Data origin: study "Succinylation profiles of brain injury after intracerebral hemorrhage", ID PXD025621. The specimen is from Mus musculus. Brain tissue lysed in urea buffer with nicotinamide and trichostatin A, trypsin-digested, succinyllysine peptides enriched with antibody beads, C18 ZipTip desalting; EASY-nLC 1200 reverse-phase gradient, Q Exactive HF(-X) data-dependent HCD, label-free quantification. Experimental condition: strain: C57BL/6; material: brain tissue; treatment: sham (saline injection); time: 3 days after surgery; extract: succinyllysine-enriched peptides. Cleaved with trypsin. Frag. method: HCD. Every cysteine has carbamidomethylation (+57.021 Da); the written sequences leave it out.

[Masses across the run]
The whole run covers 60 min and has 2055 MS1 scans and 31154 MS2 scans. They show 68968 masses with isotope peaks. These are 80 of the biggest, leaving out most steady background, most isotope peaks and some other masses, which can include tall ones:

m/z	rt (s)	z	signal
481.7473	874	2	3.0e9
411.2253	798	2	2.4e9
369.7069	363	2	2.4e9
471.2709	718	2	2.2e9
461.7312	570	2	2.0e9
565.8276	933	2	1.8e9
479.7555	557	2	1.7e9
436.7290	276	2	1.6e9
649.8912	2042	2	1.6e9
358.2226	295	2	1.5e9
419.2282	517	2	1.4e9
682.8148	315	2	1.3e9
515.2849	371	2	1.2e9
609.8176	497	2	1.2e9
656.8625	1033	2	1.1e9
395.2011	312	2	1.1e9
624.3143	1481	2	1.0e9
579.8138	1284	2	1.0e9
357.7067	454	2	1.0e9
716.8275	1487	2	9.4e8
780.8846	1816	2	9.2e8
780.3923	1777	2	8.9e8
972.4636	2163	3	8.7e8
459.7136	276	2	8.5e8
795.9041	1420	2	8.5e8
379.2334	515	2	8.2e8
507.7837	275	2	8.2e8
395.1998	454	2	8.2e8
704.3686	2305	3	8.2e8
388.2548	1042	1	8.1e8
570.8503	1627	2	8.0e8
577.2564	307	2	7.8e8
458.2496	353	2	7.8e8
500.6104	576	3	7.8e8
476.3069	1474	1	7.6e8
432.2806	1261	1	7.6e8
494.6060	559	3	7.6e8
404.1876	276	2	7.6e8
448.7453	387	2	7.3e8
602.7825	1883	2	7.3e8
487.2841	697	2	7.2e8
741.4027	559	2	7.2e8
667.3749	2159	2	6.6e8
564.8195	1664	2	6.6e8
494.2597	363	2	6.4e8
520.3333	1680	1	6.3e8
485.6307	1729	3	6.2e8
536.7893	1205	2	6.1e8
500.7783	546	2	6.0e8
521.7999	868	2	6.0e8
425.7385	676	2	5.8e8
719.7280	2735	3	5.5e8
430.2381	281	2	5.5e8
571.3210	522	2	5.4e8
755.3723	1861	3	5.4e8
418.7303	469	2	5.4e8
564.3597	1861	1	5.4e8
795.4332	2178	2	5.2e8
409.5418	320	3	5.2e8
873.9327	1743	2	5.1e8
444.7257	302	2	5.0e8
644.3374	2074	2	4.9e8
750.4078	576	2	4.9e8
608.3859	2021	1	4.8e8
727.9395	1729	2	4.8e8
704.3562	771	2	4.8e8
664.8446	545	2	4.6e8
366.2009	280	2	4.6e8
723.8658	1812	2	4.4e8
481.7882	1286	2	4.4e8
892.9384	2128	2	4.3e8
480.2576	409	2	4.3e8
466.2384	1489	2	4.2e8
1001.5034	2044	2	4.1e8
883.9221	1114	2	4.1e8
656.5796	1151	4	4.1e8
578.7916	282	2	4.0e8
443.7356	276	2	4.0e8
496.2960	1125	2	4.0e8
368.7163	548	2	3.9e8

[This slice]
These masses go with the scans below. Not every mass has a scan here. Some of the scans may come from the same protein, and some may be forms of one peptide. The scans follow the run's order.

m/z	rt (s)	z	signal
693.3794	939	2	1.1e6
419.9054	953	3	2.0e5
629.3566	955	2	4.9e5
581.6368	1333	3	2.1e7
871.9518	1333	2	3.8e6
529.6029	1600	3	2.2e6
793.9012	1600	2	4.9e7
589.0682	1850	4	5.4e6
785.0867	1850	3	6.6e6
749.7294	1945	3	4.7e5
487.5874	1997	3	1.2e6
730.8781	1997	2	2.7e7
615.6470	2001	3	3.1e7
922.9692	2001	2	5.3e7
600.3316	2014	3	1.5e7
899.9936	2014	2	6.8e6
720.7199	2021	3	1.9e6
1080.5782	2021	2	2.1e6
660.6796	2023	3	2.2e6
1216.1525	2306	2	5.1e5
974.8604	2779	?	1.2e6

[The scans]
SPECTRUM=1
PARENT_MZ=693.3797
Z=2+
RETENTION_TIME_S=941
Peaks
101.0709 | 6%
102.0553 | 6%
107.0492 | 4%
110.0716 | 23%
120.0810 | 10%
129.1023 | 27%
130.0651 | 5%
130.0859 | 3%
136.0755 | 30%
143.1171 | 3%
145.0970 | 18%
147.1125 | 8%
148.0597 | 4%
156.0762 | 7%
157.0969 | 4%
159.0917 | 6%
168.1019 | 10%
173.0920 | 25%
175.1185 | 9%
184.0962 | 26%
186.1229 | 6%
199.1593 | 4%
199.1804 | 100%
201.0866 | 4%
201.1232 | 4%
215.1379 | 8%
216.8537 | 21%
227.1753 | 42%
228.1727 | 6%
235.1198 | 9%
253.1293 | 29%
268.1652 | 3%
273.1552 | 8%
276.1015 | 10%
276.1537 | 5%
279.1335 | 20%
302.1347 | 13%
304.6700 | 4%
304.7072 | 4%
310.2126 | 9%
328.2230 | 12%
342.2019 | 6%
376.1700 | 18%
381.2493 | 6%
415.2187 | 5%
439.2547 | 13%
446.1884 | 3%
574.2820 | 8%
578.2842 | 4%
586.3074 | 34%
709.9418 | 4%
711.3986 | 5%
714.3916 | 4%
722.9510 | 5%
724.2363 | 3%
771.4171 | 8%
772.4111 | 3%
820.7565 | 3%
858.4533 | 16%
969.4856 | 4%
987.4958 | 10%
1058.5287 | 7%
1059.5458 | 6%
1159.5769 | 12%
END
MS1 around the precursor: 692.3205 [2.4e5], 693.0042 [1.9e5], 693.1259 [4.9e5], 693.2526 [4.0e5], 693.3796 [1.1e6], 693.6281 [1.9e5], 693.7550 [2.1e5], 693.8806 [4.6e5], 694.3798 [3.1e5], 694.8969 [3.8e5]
First choice: IITAESGKPLK[Succinyl]E (0.90)
Protein: Succinate-semialdehyde dehydrogenase, mitochondrial (Aldh5a1, Q8BWF0)
Marked peaks:
mz,ion
102.0553,E immonium
148.0597,y1+
199.1804,a2+
227.1753,b2+
273.1552,internal-SGK
302.1347,internal-TAE
310.2126,b3-H2O+
328.2230,b3+
376.1700,y2+
381.2493,b4-H2O+
415.2187,internal-ITAE
439.2547,internal-PLK[Succinyl]
586.3074,y4+
714.3916,y5+
771.4171,y6+
858.4533,y7+
969.4856,y8-H2O+
987.4958,y8+
1058.5287,y9+
1159.5769,y10+

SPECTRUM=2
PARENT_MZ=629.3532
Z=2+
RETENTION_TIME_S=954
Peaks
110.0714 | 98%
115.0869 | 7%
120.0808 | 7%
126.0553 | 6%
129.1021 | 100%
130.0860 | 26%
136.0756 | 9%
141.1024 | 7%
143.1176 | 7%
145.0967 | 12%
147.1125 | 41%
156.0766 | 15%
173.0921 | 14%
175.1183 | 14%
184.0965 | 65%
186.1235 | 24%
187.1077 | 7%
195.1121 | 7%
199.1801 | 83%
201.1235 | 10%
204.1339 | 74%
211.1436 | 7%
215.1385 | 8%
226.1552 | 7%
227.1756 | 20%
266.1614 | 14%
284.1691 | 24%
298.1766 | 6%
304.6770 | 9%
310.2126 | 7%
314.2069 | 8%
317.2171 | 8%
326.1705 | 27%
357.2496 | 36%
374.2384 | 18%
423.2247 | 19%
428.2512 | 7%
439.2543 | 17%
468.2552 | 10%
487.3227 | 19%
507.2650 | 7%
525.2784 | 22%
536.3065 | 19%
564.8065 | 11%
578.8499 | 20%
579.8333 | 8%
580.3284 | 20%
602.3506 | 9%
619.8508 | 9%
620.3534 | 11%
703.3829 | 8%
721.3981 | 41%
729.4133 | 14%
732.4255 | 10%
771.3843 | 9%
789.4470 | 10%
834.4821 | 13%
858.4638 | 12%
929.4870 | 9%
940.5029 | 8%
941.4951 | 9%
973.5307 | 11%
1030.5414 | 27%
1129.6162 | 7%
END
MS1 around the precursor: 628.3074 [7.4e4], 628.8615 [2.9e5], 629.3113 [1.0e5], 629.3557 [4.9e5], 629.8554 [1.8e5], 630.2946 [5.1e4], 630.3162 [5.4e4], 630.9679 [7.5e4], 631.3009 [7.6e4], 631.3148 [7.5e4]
First choice: IITAESGK[Succinyl]PLK with an M+1 precursor (0.90)
Protein: Succinate-semialdehyde dehydrogenase, mitochondrial (Aldh5a1, Q8BWF0)
Marked peaks:
mz,ion
129.1021,y1-H2O+
130.0860,y1-NH3+
147.1125,y1+
199.1801,a2+
227.1756,b2+
310.2126,b3-H2O+
357.2496,y3+
439.2543,internal-K[Succinyl]PL
507.2650,y9-NH3++
619.8508,precursor-H2O++
620.3534,precursor-H2O++ M+1
729.4133,y6+
858.4638,y7+
929.4870,y8+
1030.5414,y9+

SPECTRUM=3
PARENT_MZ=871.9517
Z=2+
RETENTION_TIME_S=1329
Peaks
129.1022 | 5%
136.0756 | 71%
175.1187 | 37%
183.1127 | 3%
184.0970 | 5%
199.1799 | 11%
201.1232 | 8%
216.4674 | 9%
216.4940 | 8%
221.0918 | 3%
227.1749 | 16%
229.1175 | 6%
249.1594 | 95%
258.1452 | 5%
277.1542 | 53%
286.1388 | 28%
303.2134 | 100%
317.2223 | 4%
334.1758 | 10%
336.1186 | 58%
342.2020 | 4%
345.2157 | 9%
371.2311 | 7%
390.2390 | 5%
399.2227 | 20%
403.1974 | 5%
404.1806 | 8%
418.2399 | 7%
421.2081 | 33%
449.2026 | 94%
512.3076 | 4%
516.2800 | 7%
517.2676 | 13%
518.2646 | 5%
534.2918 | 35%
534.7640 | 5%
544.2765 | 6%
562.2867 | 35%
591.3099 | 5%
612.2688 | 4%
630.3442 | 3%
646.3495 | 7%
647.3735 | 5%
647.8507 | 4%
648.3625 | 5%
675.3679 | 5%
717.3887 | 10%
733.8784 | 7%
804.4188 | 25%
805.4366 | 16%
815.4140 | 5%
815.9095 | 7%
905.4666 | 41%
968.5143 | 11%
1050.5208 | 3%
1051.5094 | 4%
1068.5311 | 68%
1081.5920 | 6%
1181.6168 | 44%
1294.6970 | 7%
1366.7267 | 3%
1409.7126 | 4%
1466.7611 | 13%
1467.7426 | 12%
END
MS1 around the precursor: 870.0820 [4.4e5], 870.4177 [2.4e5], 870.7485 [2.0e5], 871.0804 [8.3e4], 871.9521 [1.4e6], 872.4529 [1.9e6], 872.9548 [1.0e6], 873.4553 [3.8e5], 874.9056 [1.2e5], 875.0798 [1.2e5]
First choice: IYGDIIYTSAK[Succinyl]DKR (0.99)
Protein: Succinate-semialdehyde dehydrogenase, mitochondrial (Aldh5a1, Q8BWF0)
Marked peaks:
mz,ion
136.0756,Y immonium
175.1187,y1+
199.1799,internal-II-CO
201.1232,internal-DI-CO
221.0918,internal-YG
227.1749,internal-II
229.1175,internal-DI
249.1594,a2+
277.1542,b2+
286.1388,internal-GDI
303.2134,y2+
334.1758,b3+
336.1186,internal-YGD
342.2020,internal-DII
390.2390,internal-IIY
399.2227,internal-GDII
418.2399,y3+
421.2081,a4+
449.2026,b4+
534.2918,a5+
534.7640,y8++
544.2765,b5-H2O+
562.2867,b5+
591.3099,y9++
646.3495,y4+
647.3735,a6+
647.8507,y10++
675.3679,b6+
717.3887,y5+
733.8784,y12++
804.4188,y6+
815.4140,y13++
815.9095,y13++ M+1
905.4666,y7+
1050.5208,y8-H2O+
1051.5094,y8-NH3+
1068.5311,y8+
1181.6168,y9+
1294.6970,y10+
1409.7126,y11+

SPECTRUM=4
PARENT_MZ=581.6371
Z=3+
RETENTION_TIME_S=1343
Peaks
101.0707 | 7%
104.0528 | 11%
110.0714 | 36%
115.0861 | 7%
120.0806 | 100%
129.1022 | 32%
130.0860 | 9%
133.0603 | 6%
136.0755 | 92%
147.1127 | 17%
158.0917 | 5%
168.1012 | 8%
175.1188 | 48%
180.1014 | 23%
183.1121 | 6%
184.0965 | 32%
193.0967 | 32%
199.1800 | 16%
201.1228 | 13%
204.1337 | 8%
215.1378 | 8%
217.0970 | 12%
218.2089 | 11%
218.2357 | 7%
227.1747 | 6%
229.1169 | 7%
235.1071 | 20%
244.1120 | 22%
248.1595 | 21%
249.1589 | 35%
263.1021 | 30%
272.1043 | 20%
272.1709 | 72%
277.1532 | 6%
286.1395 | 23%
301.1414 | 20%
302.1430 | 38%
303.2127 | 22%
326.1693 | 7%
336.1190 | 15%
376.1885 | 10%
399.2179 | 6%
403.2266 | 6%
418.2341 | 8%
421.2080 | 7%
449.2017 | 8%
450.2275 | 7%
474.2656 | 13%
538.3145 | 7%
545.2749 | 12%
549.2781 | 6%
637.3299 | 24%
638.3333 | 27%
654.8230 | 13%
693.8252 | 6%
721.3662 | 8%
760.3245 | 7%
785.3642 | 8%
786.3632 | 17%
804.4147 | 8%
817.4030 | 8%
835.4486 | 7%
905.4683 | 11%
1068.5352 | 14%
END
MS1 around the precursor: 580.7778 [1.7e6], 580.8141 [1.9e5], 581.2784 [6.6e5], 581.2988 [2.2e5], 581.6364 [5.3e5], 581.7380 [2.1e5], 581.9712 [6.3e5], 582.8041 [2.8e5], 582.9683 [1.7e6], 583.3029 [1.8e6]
The same neutral mass as scan 3, at another charge and at about the same time. Recurring here: scan 3's b2+, b4+, y1+, y2+, y3+, y6+, y7+ and y8+.
First choice: IYGDIIYTSAK[Succinyl]DKR (0.98)
Protein: Succinate-semialdehyde dehydrogenase, mitochondrial (Aldh5a1, Q8BWF0)
Marked peaks:
mz,ion
136.0755,Y immonium
158.0917,y1-NH3+
175.1188,y1+
249.1589,a2+
277.1532,b2+
286.1395,internal-GDI
303.2127,y2+
336.1190,internal-YGD
418.2341,y3+
421.2080,a4+
449.2017,b4+
654.8230,b11-NH3++
804.4147,y6+
905.4683,y7+
1068.5352,y8+

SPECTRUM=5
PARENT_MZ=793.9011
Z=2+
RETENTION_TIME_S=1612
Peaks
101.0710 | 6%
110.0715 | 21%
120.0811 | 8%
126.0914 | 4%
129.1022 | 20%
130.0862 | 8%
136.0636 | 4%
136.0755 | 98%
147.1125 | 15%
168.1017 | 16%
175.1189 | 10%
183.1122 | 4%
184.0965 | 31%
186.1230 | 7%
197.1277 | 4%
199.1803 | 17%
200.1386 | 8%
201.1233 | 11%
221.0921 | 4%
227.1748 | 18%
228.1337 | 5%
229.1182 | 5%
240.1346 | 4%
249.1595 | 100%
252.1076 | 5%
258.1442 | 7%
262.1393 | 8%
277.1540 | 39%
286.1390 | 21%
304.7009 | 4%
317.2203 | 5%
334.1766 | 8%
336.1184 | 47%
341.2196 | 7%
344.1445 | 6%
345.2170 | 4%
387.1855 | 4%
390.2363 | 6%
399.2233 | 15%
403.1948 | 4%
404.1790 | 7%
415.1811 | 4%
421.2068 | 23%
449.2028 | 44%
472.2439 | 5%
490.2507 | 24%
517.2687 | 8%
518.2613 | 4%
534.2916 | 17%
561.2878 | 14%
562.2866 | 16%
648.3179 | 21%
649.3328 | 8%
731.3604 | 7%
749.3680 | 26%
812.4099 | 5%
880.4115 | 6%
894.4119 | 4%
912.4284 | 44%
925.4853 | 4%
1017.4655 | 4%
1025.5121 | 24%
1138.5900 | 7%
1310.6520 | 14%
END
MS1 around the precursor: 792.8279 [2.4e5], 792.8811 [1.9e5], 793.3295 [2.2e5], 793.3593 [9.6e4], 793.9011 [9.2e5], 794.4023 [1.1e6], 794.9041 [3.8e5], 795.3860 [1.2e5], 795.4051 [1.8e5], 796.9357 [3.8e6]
Against scan 3, the neutral mass is about 156.10 Da lighter. Shared peaks include scan 3's b2+, b3+, b4+ and b5+. Moved by the same mass: scan 3's y2+ to 147.1125 (y1+ here), y3+ to 262.1393 (y2+ here), y4+ to 490.2507 (y3+ here), y5+ to 561.2878 (y4+ here), y6+ to 648.3179 (y5+ here).
First choice: IYGDIIYTSAK[Succinyl]DK (0.99)
Protein: Succinate-semialdehyde dehydrogenase, mitochondrial (Aldh5a1, Q8BWF0)
Marked peaks:
mz,ion
129.1022,y1-H2O+
130.0862,y1-NH3+
136.0755,Y immonium
147.1125,y1+
199.1803,internal-II-CO
201.1233,internal-DI-CO
221.0921,internal-YG
227.1748,internal-II
229.1182,internal-DI
249.1595,a2+
262.1393,y2+
277.1540,b2+
286.1390,internal-GDI
334.1766,b3+
336.1184,internal-YGD
344.1445,internal-K[Succinyl]D
387.1855,internal-SAK[Succinyl]
390.2363,internal-IIY
399.2233,internal-GDII
415.1811,internal-AK[Succinyl]D
421.2068,a4+
449.2028,b4+
472.2439,y3-H2O+
490.2507,y3+
534.2916,a5+
561.2878,y4+
562.2866,b5+
648.3179,y5+
731.3604,y6-H2O+
749.3680,y6+
894.4119,y7-H2O+
912.4284,y7+
1025.5121,y8+
1138.5900,y9+
1310.6520,y11+

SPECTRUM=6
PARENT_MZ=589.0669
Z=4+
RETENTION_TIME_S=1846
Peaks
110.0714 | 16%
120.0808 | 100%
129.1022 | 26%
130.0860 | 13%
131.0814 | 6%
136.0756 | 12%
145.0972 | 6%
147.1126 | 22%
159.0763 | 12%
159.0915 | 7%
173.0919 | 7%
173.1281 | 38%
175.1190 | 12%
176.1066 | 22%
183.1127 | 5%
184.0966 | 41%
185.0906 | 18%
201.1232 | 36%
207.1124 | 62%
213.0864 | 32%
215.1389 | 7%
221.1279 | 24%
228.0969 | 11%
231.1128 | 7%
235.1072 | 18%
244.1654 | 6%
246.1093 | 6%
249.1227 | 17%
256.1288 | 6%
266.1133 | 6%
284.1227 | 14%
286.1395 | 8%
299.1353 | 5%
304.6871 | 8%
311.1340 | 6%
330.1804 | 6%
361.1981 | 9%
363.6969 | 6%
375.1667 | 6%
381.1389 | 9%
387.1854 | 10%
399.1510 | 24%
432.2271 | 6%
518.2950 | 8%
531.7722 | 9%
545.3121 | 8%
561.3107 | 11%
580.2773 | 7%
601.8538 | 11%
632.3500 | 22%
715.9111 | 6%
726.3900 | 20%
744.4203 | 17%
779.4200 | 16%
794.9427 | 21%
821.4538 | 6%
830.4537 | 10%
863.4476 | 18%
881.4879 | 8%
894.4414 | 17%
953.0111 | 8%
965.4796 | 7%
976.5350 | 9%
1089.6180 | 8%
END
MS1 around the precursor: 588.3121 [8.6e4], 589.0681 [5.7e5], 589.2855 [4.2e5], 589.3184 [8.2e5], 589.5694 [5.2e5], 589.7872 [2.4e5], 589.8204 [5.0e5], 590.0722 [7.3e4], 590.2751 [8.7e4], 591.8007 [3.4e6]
First choice: ISFTGSTATGK[Succinyl]ILLHHAANSVK (0.99)
Protein: Succinate-semialdehyde dehydrogenase, mitochondrial (Aldh5a1, Q8BWF0)
Marked peaks:
mz,ion
110.0714,H immonium
120.0808,F immonium
129.1022,y1-H2O+
130.0860,y1-NH3+
131.0814,internal-TG-CO
145.0972,internal-TA-CO
147.1126,y1+
159.0763,internal-TG
173.0919,internal-TA
173.1281,a2+
183.1127,b2-H2O+
201.1232,b2+
207.1124,internal-SF-CO
221.1279,internal-FT-CO
228.0969,internal-TGS-H2O
231.1128,internal-FT-H2O
235.1072,internal-SF
246.1093,internal-TGS
249.1227,internal-FT
286.1395,internal-GK[Succinyl]
330.1804,b3-H2O+
363.6969,y7++
387.1854,internal-TGK[Succinyl]
432.2271,y8++
518.2950,y5+
545.3121,y10++
601.8538,y11++
715.9111,y12++
726.3900,y7+
744.4203,y13++
794.9427,y14++
821.4538,y15-H2O++
863.4476,y8+
953.0111,y18++
976.5350,y9+
1089.6180,y10+

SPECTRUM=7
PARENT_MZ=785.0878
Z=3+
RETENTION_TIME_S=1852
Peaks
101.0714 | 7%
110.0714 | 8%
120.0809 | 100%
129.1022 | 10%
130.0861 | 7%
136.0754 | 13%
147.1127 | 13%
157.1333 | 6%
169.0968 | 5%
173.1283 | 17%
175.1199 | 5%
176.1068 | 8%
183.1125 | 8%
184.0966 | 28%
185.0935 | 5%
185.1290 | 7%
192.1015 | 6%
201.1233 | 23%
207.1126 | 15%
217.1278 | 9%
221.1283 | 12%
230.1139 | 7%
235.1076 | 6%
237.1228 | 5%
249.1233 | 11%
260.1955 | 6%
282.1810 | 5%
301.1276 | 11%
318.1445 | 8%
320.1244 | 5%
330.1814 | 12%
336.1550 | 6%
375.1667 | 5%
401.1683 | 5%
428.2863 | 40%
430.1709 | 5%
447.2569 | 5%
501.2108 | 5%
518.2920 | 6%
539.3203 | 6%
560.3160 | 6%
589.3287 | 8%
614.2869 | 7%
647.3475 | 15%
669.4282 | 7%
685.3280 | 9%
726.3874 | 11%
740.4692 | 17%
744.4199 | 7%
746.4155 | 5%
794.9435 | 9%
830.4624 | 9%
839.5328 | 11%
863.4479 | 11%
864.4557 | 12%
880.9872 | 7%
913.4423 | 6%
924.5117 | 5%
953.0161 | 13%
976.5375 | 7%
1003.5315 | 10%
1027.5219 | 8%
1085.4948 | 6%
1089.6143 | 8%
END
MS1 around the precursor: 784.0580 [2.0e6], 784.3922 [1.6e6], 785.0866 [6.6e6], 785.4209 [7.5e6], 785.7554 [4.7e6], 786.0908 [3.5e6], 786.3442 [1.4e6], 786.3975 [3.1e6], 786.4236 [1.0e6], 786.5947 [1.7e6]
Same neutral mass as scan 6, in a different charge state and at about the same time. Recurring here: that scan's y5+, y7+, y8+, y9+, y10+, y13++, y14++ and y18++.
First choice: ISFTGSTATGK[Succinyl]ILLHHAANSVK (0.99)
Protein: Succinate-semialdehyde dehydrogenase, mitochondrial (Aldh5a1, Q8BWF0)
Marked peaks:
mz,ion
110.0714,H immonium
120.0809,F immonium
129.1022,y1-H2O+
130.0861,y1-NH3+
147.1127,y1+
173.1283,a2+
183.1125,b2-H2O+
201.1233,b2+
207.1126,internal-SF-CO
221.1283,internal-FT-CO
230.1139,internal-ATG
235.1076,internal-SF
249.1233,internal-FT
318.1445,internal-SFT-H2O
330.1814,b3-H2O+
336.1550,internal-SFT
447.2569,y4+
518.2920,y5+
589.3287,y6+
726.3874,y7+
744.4199,y13++
794.9435,y14++
830.4624,y15++
863.4479,y8+
880.9872,y16++
924.5117,y17++
953.0161,y18++
976.5375,y9+
1003.5315,y19++
1089.6143,y10+

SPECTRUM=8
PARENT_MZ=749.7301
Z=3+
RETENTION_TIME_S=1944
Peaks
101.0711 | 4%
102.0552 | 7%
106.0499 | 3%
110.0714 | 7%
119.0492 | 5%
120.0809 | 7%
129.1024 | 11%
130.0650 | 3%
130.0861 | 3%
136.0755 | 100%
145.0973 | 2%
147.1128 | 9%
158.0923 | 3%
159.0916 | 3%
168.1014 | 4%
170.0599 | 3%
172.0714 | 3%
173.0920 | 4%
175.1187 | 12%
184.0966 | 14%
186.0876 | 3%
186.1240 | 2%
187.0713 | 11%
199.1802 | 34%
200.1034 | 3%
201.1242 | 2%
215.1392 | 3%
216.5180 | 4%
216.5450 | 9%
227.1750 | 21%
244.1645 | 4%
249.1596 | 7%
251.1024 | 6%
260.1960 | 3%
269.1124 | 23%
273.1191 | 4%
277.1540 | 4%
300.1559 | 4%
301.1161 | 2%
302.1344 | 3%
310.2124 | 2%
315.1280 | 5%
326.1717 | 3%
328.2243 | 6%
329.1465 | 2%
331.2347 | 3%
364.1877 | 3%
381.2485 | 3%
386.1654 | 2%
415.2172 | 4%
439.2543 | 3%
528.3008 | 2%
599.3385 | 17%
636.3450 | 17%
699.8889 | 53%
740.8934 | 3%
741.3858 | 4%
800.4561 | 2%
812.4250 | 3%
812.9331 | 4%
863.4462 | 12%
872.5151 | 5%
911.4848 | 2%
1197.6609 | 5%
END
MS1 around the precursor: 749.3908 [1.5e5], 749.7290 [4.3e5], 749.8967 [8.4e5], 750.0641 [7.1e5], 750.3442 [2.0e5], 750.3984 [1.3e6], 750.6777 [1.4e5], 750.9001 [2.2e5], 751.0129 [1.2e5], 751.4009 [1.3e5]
First choice: IITAESGKPLK[Succinyl]EAQGEILYS (0.35) or something else (0.65)
Protein: Succinate-semialdehyde dehydrogenase, mitochondrial (Aldh5a1, Q8BWF0), if the peptide is right
Marked peaks:
mz,ion
101.0711,Q immonium
102.0552,E immonium
106.0499,y1+
136.0755,Y immonium
199.1802,a2+
227.1750,b2+
251.1024,y2-H2O+
269.1124,y2+
300.1559,internal-GEI
302.1344,internal-TAE
310.2124,b3-H2O+
315.1280,internal-QGE
328.2243,b3+
329.1465,internal-EAQ
364.1877,y3-H2O+
381.2485,b4-H2O+
386.1654,internal-EAQG
415.2172,internal-ITAE
439.2543,internal-PLK[Succinyl]
528.3008,b5+
800.4561,b8+
812.4250,b15++
812.9331,b15++ M+1

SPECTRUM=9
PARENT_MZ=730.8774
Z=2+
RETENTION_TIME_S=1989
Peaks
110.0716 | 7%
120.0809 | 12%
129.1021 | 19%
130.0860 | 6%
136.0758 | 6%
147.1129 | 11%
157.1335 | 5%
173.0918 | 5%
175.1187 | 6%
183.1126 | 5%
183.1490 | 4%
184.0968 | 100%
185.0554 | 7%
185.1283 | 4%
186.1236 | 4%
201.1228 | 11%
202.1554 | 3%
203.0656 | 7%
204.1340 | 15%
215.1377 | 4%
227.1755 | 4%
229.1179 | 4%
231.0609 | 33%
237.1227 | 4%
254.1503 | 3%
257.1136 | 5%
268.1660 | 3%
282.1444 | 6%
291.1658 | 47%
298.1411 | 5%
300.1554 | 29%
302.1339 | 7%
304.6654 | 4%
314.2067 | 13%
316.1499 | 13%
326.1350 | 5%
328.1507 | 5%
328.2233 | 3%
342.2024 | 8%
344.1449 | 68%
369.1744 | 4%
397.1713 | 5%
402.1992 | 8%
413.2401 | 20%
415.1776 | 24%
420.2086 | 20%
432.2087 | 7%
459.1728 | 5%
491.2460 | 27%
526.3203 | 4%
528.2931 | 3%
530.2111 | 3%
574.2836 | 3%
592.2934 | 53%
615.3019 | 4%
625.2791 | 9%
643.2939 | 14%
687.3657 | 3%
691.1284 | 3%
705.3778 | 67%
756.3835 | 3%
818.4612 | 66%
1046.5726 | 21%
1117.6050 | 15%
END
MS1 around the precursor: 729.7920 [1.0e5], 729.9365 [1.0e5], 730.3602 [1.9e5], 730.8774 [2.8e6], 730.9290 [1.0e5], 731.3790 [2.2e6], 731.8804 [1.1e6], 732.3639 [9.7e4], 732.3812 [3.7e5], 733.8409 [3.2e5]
First choice: DDLAK[Succinyl]IITAESGK (0.90)
Protein: Succinate-semialdehyde dehydrogenase, mitochondrial (Aldh5a1, Q8BWF0)
Marked peaks:
mz,ion
129.1021,y1-H2O+
130.0860,y1-NH3+
147.1129,y1+
157.1335,internal-LA-CO
173.0918,internal-TA
185.1283,internal-LA
186.1236,y2-H2O+
201.1228,internal-DL-CO
203.0656,a2+
204.1340,y2+
215.1377,internal-IT
227.1755,internal-II
229.1179,internal-DL
231.0609,b2+
291.1658,y3+
300.1554,internal-AK[Succinyl]
302.1339,internal-TAE
314.2067,internal-K[Succinyl]I-CO
316.1499,a3+
326.1350,b3-H2O+
328.2233,internal-IIT
342.2024,internal-K[Succinyl]I
344.1449,b3+
397.1713,b4-H2O+
402.1992,y4-H2O+
413.2401,internal-LAK[Succinyl]
415.1776,b4+
420.2086,y4+
491.2460,y5+
526.3203,internal-LAK[Succinyl]I
574.2836,y6-H2O+
592.2934,y6+
615.3019,a5+
625.2791,b5-H2O+
643.2939,b5+
687.3657,y7-H2O+
705.3778,y7+
756.3835,b6+
818.4612,y8+
1046.5726,y9+
1117.6050,y10+

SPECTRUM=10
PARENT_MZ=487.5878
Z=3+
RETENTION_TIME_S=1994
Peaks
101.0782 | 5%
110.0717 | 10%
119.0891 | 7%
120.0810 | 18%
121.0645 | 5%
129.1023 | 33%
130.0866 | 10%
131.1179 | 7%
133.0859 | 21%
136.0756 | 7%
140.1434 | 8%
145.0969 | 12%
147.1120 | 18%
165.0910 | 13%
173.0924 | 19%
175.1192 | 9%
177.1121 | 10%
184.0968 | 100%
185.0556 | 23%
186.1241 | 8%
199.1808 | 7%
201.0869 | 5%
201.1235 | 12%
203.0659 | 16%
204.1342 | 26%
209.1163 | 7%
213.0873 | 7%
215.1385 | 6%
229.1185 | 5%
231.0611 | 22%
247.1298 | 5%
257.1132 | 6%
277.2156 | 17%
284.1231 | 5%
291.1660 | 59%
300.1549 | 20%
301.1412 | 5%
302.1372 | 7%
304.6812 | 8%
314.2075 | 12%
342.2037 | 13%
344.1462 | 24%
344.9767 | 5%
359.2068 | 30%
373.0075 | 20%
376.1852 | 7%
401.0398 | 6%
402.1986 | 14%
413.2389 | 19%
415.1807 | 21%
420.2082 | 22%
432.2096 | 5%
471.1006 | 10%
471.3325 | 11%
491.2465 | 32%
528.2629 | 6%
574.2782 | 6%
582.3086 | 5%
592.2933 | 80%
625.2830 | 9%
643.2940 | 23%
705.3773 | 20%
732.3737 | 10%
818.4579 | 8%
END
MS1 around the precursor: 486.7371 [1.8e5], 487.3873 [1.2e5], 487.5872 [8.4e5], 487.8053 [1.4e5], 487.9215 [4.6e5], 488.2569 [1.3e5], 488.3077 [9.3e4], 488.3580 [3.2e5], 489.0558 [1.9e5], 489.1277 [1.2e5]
Same neutral mass as scan 9, in a different charge state and at about the same time. Recurring here: scan 9's y1+, y2+, y3+, y4+, y5+, y6+, y7+ and y8+.
First choice: DDLAK[Succinyl]IITAESGK (0.90)
Protein: Succinate-semialdehyde dehydrogenase, mitochondrial (Aldh5a1, Q8BWF0)
Marked peaks:
mz,ion
129.1023,y1-H2O+
130.0866,y1-NH3+
145.0969,internal-TA-CO
147.1120,y1+
173.0924,internal-TA
186.1241,y2-H2O+
201.0869,internal-AE
201.1235,internal-DL-CO
203.0659,a2+
204.1342,y2+
215.1385,internal-IT
229.1185,internal-DL
231.0611,b2+
284.1231,internal-TAE-H2O
291.1660,y3+
300.1549,internal-AK[Succinyl]
302.1372,internal-TAE
314.2075,internal-K[Succinyl]I-CO
342.2037,internal-K[Succinyl]I
344.1462,b3+
402.1986,y4-H2O+
413.2389,internal-LAK[Succinyl]
415.1807,b4+
420.2082,y4+
491.2465,y5+
528.2629,internal-DLAK[Succinyl]
574.2782,y6-H2O+
592.2933,y6+
625.2830,b5-H2O+
643.2940,b5+
705.3773,y7+
818.4579,y8+

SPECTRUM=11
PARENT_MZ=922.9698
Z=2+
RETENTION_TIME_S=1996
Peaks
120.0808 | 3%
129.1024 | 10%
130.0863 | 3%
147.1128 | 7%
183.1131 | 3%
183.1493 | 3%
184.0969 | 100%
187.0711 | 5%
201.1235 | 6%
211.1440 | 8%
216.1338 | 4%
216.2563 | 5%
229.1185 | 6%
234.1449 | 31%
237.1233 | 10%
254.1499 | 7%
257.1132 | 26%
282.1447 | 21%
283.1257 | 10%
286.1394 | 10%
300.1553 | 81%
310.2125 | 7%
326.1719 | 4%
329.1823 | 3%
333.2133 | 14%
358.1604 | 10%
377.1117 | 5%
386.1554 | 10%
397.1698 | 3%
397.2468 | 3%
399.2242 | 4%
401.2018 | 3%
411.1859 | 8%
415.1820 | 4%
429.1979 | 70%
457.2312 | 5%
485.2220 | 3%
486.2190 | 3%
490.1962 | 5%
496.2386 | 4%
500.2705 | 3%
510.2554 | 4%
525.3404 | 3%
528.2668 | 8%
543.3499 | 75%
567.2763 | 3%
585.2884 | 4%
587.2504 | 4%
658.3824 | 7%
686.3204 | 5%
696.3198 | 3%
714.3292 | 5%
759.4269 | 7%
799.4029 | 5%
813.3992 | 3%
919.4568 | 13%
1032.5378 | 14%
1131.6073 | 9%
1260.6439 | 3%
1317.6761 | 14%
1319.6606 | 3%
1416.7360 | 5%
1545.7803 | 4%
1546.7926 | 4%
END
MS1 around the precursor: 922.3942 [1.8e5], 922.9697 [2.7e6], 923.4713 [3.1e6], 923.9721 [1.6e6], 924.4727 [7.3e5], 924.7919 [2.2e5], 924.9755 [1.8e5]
First choice: AK[Succinyl]EVGEVLCTDPLVSK (0.99)
Protein: Succinate-semialdehyde dehydrogenase, mitochondrial (Aldh5a1, Q8BWF0)
Marked peaks:
mz,ion
129.1024,y1-H2O+
130.0863,y1-NH3+
147.1128,y1+
183.1493,internal-PL-CO
187.0711,internal-GE
201.1235,internal-EV-CO
211.1440,internal-PL
216.1338,y2-H2O+
229.1185,internal-EV
234.1449,y2+
282.1447,b2-H2O+
283.1257,b2-NH3+
286.1394,internal-EVG
300.1553,b2+
310.2125,internal-PLV
326.1719,internal-DPL
333.2133,y3+
358.1604,internal-K[Succinyl]E
377.1117,internal-CTD
397.2468,internal-PLVS
399.2242,internal-GEVL
401.2018,a3+
411.1859,b3-H2O+
415.1820,internal-EVGE
429.1979,b3+
457.2312,internal-K[Succinyl]EV
490.1962,internal-LCTD
500.2705,a4+
510.2554,b4-H2O+
525.3404,y5-H2O+
528.2668,b4+
543.3499,y5+
567.2763,b5-H2O+
585.2884,b5+
658.3824,y6+
696.3198,b6-H2O+
714.3292,b6+
759.4269,y7+
813.3992,b7+
919.4568,y8+
1032.5378,y9+
1131.6073,y10+
1260.6439,y11+
1317.6761,y12+
1416.7360,y13+
1545.7803,y14+
1546.7926,y14+ M+1

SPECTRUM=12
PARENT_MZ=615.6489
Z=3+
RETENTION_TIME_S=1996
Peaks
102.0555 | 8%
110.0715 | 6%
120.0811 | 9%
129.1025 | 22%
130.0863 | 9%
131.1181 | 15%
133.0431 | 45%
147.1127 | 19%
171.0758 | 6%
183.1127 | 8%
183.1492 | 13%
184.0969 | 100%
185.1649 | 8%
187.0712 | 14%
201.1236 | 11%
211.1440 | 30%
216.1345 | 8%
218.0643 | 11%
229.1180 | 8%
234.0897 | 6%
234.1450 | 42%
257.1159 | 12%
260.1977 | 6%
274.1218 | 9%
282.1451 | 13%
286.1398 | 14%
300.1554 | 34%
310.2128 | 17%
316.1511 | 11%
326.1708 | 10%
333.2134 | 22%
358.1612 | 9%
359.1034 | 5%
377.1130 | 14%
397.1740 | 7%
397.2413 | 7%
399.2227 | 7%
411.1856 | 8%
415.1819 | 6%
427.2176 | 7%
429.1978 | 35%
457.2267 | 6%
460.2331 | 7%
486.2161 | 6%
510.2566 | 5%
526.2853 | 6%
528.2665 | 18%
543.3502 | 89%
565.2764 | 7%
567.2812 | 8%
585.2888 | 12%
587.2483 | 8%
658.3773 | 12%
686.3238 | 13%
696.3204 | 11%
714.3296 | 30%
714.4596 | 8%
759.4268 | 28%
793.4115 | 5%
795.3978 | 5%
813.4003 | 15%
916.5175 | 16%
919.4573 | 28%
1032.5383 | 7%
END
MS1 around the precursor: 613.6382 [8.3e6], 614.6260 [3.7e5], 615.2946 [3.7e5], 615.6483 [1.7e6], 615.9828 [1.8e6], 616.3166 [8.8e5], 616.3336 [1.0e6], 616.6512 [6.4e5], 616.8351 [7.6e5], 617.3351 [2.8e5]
Same neutral mass as scan 11, at another charge and at about the same time. Shared peaks include that scan's y1+, y2+, y3+, y5+, y6+, y7+, y8+ and y9+.
First choice: AK[Succinyl]EVGEVLCTDPLVSK (0.99)
Protein: Succinate-semialdehyde dehydrogenase, mitochondrial (Aldh5a1, Q8BWF0)
Marked peaks:
mz,ion
102.0555,E immonium
129.1025,y1-H2O+
130.0863,y1-NH3+
133.0431,C(cam) immonium
147.1127,y1+
183.1492,internal-PL-CO
187.0712,internal-GE
201.1236,internal-EV-CO
211.1440,internal-PL
216.1345,y2-H2O+
229.1180,internal-EV
234.1450,y2+
274.1218,internal-LC
282.1451,b2-H2O+
286.1398,internal-EVG
300.1554,b2+
310.2128,internal-PLV
326.1708,internal-DPL
333.2134,y3+
358.1612,internal-K[Succinyl]E
359.1034,internal-CTD-H2O
377.1130,internal-CTD
399.2227,internal-GEVL
411.1856,b3-H2O+
415.1819,internal-EVGE
427.2176,internal-TDPL
429.1978,b3+
457.2267,internal-K[Succinyl]EV
460.2331,y8++
510.2566,b4-H2O+
528.2665,b4+
543.3502,y5+
567.2812,b5-H2O+
585.2888,b5+
658.3773,y6+
696.3204,b6-H2O+
714.3296,b6+
759.4268,y7+
813.4003,b7+
919.4573,y8+
1032.5383,y9+

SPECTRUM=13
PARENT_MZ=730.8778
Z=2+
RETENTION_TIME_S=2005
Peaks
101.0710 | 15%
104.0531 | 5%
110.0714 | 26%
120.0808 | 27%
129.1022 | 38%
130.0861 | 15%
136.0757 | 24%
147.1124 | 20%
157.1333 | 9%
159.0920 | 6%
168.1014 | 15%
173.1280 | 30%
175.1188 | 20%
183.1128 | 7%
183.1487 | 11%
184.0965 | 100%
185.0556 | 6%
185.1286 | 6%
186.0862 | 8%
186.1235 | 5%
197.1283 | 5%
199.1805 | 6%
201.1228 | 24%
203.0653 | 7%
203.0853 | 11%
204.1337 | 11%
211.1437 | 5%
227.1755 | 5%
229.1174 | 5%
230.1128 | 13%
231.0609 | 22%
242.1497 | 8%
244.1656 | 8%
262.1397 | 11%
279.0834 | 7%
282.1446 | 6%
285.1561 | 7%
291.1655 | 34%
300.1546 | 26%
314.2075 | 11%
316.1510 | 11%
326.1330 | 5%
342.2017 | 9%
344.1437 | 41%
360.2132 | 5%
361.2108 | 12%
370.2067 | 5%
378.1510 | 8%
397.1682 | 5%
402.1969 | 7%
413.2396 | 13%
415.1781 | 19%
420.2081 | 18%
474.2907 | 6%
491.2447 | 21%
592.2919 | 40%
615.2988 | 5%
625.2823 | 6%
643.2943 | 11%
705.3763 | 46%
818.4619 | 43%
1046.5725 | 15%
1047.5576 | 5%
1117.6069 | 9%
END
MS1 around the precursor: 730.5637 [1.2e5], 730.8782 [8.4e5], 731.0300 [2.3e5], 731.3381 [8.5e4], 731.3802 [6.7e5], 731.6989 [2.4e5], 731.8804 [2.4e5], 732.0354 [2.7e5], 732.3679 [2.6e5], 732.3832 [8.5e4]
Same neutral mass as scan 10, at another charge and at about the same time. Shared peaks include scan 10's y1+, y2+, y3+, y4+, y5+, y6+, y7+ and y8+.
First choice: DDLAK[Succinyl]IITAESGK (0.90)
Protein: Succinate-semialdehyde dehydrogenase, mitochondrial (Aldh5a1, Q8BWF0)
Marked peaks:
mz,ion
129.1022,y1-H2O+
130.0861,y1-NH3+
147.1124,y1+
157.1333,internal-LA-CO
185.1286,internal-LA
186.1235,y2-H2O+
199.1805,internal-II-CO
201.1228,internal-DL-CO
203.0653,a2+
204.1337,y2+
227.1755,internal-II
229.1174,internal-DL
231.0609,b2+
291.1655,y3+
300.1546,internal-AK[Succinyl]
314.2075,internal-K[Succinyl]I-CO
316.1510,a3+
326.1330,b3-H2O+
342.2017,internal-K[Succinyl]I
344.1437,b3+
397.1682,b4-H2O+
402.1969,y4-H2O+
413.2396,internal-LAK[Succinyl]
415.1781,b4+
420.2081,y4+
491.2447,y5+
592.2919,y6+
615.2988,a5+
625.2823,b5-H2O+
643.2943,b5+
705.3763,y7+
818.4619,y8+
1046.5725,y9+
1117.6069,y10+

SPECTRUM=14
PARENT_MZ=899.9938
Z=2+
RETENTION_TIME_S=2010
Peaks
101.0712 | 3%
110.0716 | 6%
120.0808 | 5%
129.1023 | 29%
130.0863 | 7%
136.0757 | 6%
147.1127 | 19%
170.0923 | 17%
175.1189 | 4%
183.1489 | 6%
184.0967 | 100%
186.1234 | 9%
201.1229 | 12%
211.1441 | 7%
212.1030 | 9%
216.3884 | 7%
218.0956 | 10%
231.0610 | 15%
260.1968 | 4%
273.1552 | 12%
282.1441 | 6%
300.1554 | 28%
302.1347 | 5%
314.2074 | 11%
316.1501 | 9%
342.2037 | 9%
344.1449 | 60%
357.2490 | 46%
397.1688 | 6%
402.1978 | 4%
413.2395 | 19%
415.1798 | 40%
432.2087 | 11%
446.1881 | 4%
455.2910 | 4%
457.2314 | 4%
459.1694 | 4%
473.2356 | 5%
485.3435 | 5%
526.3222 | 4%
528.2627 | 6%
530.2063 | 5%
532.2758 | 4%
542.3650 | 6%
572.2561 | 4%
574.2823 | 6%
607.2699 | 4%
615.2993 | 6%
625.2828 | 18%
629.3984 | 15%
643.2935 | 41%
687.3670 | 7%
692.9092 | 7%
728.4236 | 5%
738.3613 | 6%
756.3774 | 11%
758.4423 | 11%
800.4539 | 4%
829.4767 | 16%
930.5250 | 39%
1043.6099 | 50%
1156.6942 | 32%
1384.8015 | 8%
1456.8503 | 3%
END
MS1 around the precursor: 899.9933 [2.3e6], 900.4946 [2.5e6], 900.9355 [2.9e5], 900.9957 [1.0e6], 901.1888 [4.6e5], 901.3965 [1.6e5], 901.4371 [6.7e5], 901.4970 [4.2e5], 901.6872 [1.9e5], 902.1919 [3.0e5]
Compared with scan 10, this peptide measures about 338.23 Da heavier. Shared peaks include that scan's b2+, b3+, b4+, b5+ and y1+. Moved by the same mass: that scan's y2+ to 542.3650 (y5+ here), y3+ to 629.3984 (y6+ here), y4+ to 758.4423 (y7+ here), y5+ to 829.4767 (y8+ here), y6+ to 930.5250 (y9+ here).
First choice: DDLAK[Succinyl]IITAESGKPLK (0.99)
Protein: Succinate-semialdehyde dehydrogenase, mitochondrial (Aldh5a1, Q8BWF0)
Marked peaks:
mz,ion
129.1023,y1-H2O+
130.0863,y1-NH3+
147.1127,y1+
183.1489,internal-PL-CO
186.1234,internal-GK
211.1441,internal-PL
231.0610,b2+
260.1968,y2+
273.1552,internal-SGK
300.1554,internal-AK[Succinyl]
302.1347,internal-TAE
314.2074,internal-K[Succinyl]I-CO
316.1501,a3+
342.2037,internal-K[Succinyl]I
344.1449,b3+
357.2490,y3+
397.1688,b4-H2O+
402.1978,internal-ESGK
413.2395,internal-LAK[Succinyl]
415.1798,b4+
485.3435,y4+
526.3222,internal-LAK[Succinyl]I
528.2627,internal-DLAK[Succinyl]
542.3650,y5+
615.2993,a5+
625.2828,b5-H2O+
629.3984,y6+
643.2935,b5+
692.9092,y12++
728.4236,y13++
738.3613,b6-H2O+
756.3774,b6+
758.4423,y7+
829.4767,y8+
930.5250,y9+
1043.6099,y10+
1156.6942,y11+
1384.8015,y12+

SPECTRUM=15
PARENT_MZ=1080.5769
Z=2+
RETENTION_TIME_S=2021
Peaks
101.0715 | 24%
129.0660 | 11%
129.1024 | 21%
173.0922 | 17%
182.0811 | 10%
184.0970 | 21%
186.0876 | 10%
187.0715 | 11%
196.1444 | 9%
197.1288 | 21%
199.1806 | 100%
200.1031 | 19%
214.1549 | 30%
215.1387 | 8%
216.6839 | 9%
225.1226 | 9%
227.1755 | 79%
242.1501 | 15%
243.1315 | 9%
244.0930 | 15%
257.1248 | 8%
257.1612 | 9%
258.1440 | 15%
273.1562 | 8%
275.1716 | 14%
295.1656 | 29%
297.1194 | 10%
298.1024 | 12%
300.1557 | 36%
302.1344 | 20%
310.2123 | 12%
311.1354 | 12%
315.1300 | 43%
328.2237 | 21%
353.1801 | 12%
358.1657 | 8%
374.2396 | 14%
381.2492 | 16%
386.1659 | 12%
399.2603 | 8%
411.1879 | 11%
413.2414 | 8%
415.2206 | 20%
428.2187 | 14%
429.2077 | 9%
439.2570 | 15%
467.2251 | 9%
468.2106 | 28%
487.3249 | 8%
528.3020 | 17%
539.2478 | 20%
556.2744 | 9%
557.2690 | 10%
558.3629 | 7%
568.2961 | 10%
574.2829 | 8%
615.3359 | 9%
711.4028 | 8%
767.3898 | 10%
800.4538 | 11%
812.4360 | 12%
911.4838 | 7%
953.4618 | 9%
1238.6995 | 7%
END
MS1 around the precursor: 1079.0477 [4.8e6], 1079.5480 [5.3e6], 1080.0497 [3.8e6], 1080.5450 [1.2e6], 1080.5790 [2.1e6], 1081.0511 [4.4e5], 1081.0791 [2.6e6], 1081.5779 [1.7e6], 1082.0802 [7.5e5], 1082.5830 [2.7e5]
First choice: IITAESGKPLK[Succinyl]EAQGEILY (0.90)
Protein: Succinate-semialdehyde dehydrogenase, mitochondrial (Aldh5a1, Q8BWF0)
Marked peaks:
mz,ion
101.0715,Q immonium
182.0811,y1+
199.1806,a2+
227.1755,b2+
257.1248,internal-AQG
273.1562,internal-SGK
295.1656,y2+
297.1194,internal-QGE-H2O
300.1557,internal-GEI
302.1344,internal-TAE
310.2123,b3-H2O+
315.1300,internal-QGE
328.2237,b3+
381.2492,b4-H2O+
386.1659,internal-EAQG
399.2603,b4+
413.2414,internal-GEIL
415.2206,internal-ITAE
439.2570,internal-PLK[Succinyl]
528.3020,b5+
568.2961,internal-PLK[Succinyl]E
615.3359,b6+
767.3898,internal-PLK[Succinyl]EAQ
800.4538,b8+
812.4360,b15++
1238.6995,b11+

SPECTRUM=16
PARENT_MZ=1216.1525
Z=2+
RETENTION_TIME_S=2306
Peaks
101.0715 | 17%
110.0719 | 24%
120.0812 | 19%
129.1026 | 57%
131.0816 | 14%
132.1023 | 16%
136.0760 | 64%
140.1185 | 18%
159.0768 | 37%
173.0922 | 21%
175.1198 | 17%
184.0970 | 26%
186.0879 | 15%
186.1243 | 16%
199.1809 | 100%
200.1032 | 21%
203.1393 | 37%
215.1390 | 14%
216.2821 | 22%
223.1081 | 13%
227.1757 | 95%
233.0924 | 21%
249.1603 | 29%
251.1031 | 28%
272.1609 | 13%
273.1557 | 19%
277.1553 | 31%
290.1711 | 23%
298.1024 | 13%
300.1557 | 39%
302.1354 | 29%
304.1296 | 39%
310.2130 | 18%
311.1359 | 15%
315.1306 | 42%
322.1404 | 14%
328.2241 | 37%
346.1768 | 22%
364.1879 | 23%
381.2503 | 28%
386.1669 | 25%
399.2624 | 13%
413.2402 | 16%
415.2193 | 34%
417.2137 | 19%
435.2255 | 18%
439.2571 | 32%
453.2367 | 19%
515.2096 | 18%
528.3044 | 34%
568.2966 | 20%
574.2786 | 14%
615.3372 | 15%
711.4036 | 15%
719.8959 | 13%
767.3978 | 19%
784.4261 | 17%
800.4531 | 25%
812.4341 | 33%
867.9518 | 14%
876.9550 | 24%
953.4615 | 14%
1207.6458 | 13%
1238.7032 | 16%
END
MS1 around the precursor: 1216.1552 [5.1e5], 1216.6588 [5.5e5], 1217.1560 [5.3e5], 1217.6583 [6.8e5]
Compared with scan 15, this peptide measures about 271.15 Da heavier. Shared peaks include scan 15's b2+, b3+, b4+, b5+, b6+, b8+, b11+ and b15++. Moved by the same mass: scan 15's y1+ to 453.2367 (y4+ here).
First choice: IITAESGKPLK[Succinyl]EAQGEILYSAL (0.90)
Protein: Succinate-semialdehyde dehydrogenase, mitochondrial (Aldh5a1, Q8BWF0)
Marked peaks:
mz,ion
101.0715,Q immonium
131.0816,internal-SA-CO
132.1023,y1+
136.0760,Y immonium
159.0768,internal-SA
173.0922,internal-TA
186.0879,internal-QG
186.1243,internal-GK
199.1809,a2+
200.1032,internal-AQ
203.1393,y2+
215.1390,internal-IT
223.1081,internal-YS-CO
227.1757,b2+
233.0924,internal-YS-H2O
249.1603,internal-LY-CO
251.1031,internal-YS
272.1609,y3-H2O+
273.1557,internal-SGK
277.1553,internal-LY
290.1711,y3+
300.1557,internal-GEI
302.1354,internal-TAE
304.1296,internal-YSA-H2O
310.2130,b3-H2O+
315.1306,internal-QGE
322.1404,internal-YSA
328.2241,b3+
346.1768,internal-LYS-H2O
364.1879,internal-LYS
381.2503,b4-H2O+
386.1669,internal-EAQG
399.2624,b4+
413.2402,internal-GEIL
415.2193,internal-ITAE
435.2255,y4-H2O+
439.2571,internal-PLK[Succinyl]
453.2367,y4+
528.3044,b5+
568.2966,internal-PLK[Succinyl]E
615.3372,b6+
719.8959,b13++
767.3978,internal-PLK[Succinyl]EAQ
800.4531,b8+
812.4341,b15++
867.9518,b16-H2O++
876.9550,b16++
1207.6458,precursor-NH3++
1238.7032,b11+

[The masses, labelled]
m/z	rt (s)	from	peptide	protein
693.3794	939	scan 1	IITAESGKPLK[Succinyl]E	Aldh5a1
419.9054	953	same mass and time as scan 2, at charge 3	IITAESGK[Succinyl]PLK with an M+1 precursor	Aldh5a1
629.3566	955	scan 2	IITAESGK[Succinyl]PLK with an M+1 precursor	Aldh5a1
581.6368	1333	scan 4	IYGDIIYTSAK[Succinyl]DKR	Aldh5a1
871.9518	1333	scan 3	IYGDIIYTSAK[Succinyl]DKR	Aldh5a1
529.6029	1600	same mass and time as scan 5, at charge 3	IYGDIIYTSAK[Succinyl]DK	Aldh5a1
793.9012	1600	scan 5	IYGDIIYTSAK[Succinyl]DK	Aldh5a1
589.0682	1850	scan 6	ISFTGSTATGK[Succinyl]ILLHHAANSVK	Aldh5a1
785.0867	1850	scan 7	ISFTGSTATGK[Succinyl]ILLHHAANSVK	Aldh5a1
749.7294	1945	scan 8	IITAESGKPLK[Succinyl]EAQGEILYS (only a guess)	Aldh5a1, if the peptide is right
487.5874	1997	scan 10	DDLAK[Succinyl]IITAESGK	Aldh5a1
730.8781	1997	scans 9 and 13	DDLAK[Succinyl]IITAESGK	Aldh5a1
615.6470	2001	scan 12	AK[Succinyl]EVGEVLCTDPLVSK	Aldh5a1
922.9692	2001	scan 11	AK[Succinyl]EVGEVLCTDPLVSK	Aldh5a1
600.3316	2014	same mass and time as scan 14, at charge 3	DDLAK[Succinyl]IITAESGKPLK	Aldh5a1
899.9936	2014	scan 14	DDLAK[Succinyl]IITAESGKPLK	Aldh5a1
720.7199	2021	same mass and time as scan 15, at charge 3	IITAESGKPLK[Succinyl]EAQGEILY	Aldh5a1
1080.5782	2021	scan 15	IITAESGKPLK[Succinyl]EAQGEILY	Aldh5a1
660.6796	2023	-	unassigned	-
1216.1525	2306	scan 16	IITAESGKPLK[Succinyl]EAQGEILYSAL	Aldh5a1
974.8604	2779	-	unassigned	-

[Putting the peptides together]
- Scans 1, 2, 3, 4, 5, 6, 7, 9, 10, 11, 12, 13, 14, 15 and 16: 10 peptides of Succinate-semialdehyde dehydrogenase, mitochondrial (Aldh5a1, Q8BWF0). These scans cover residues 124-150, 162-175 and 252-289 of its 523 residues. Scan 8 may belong here too.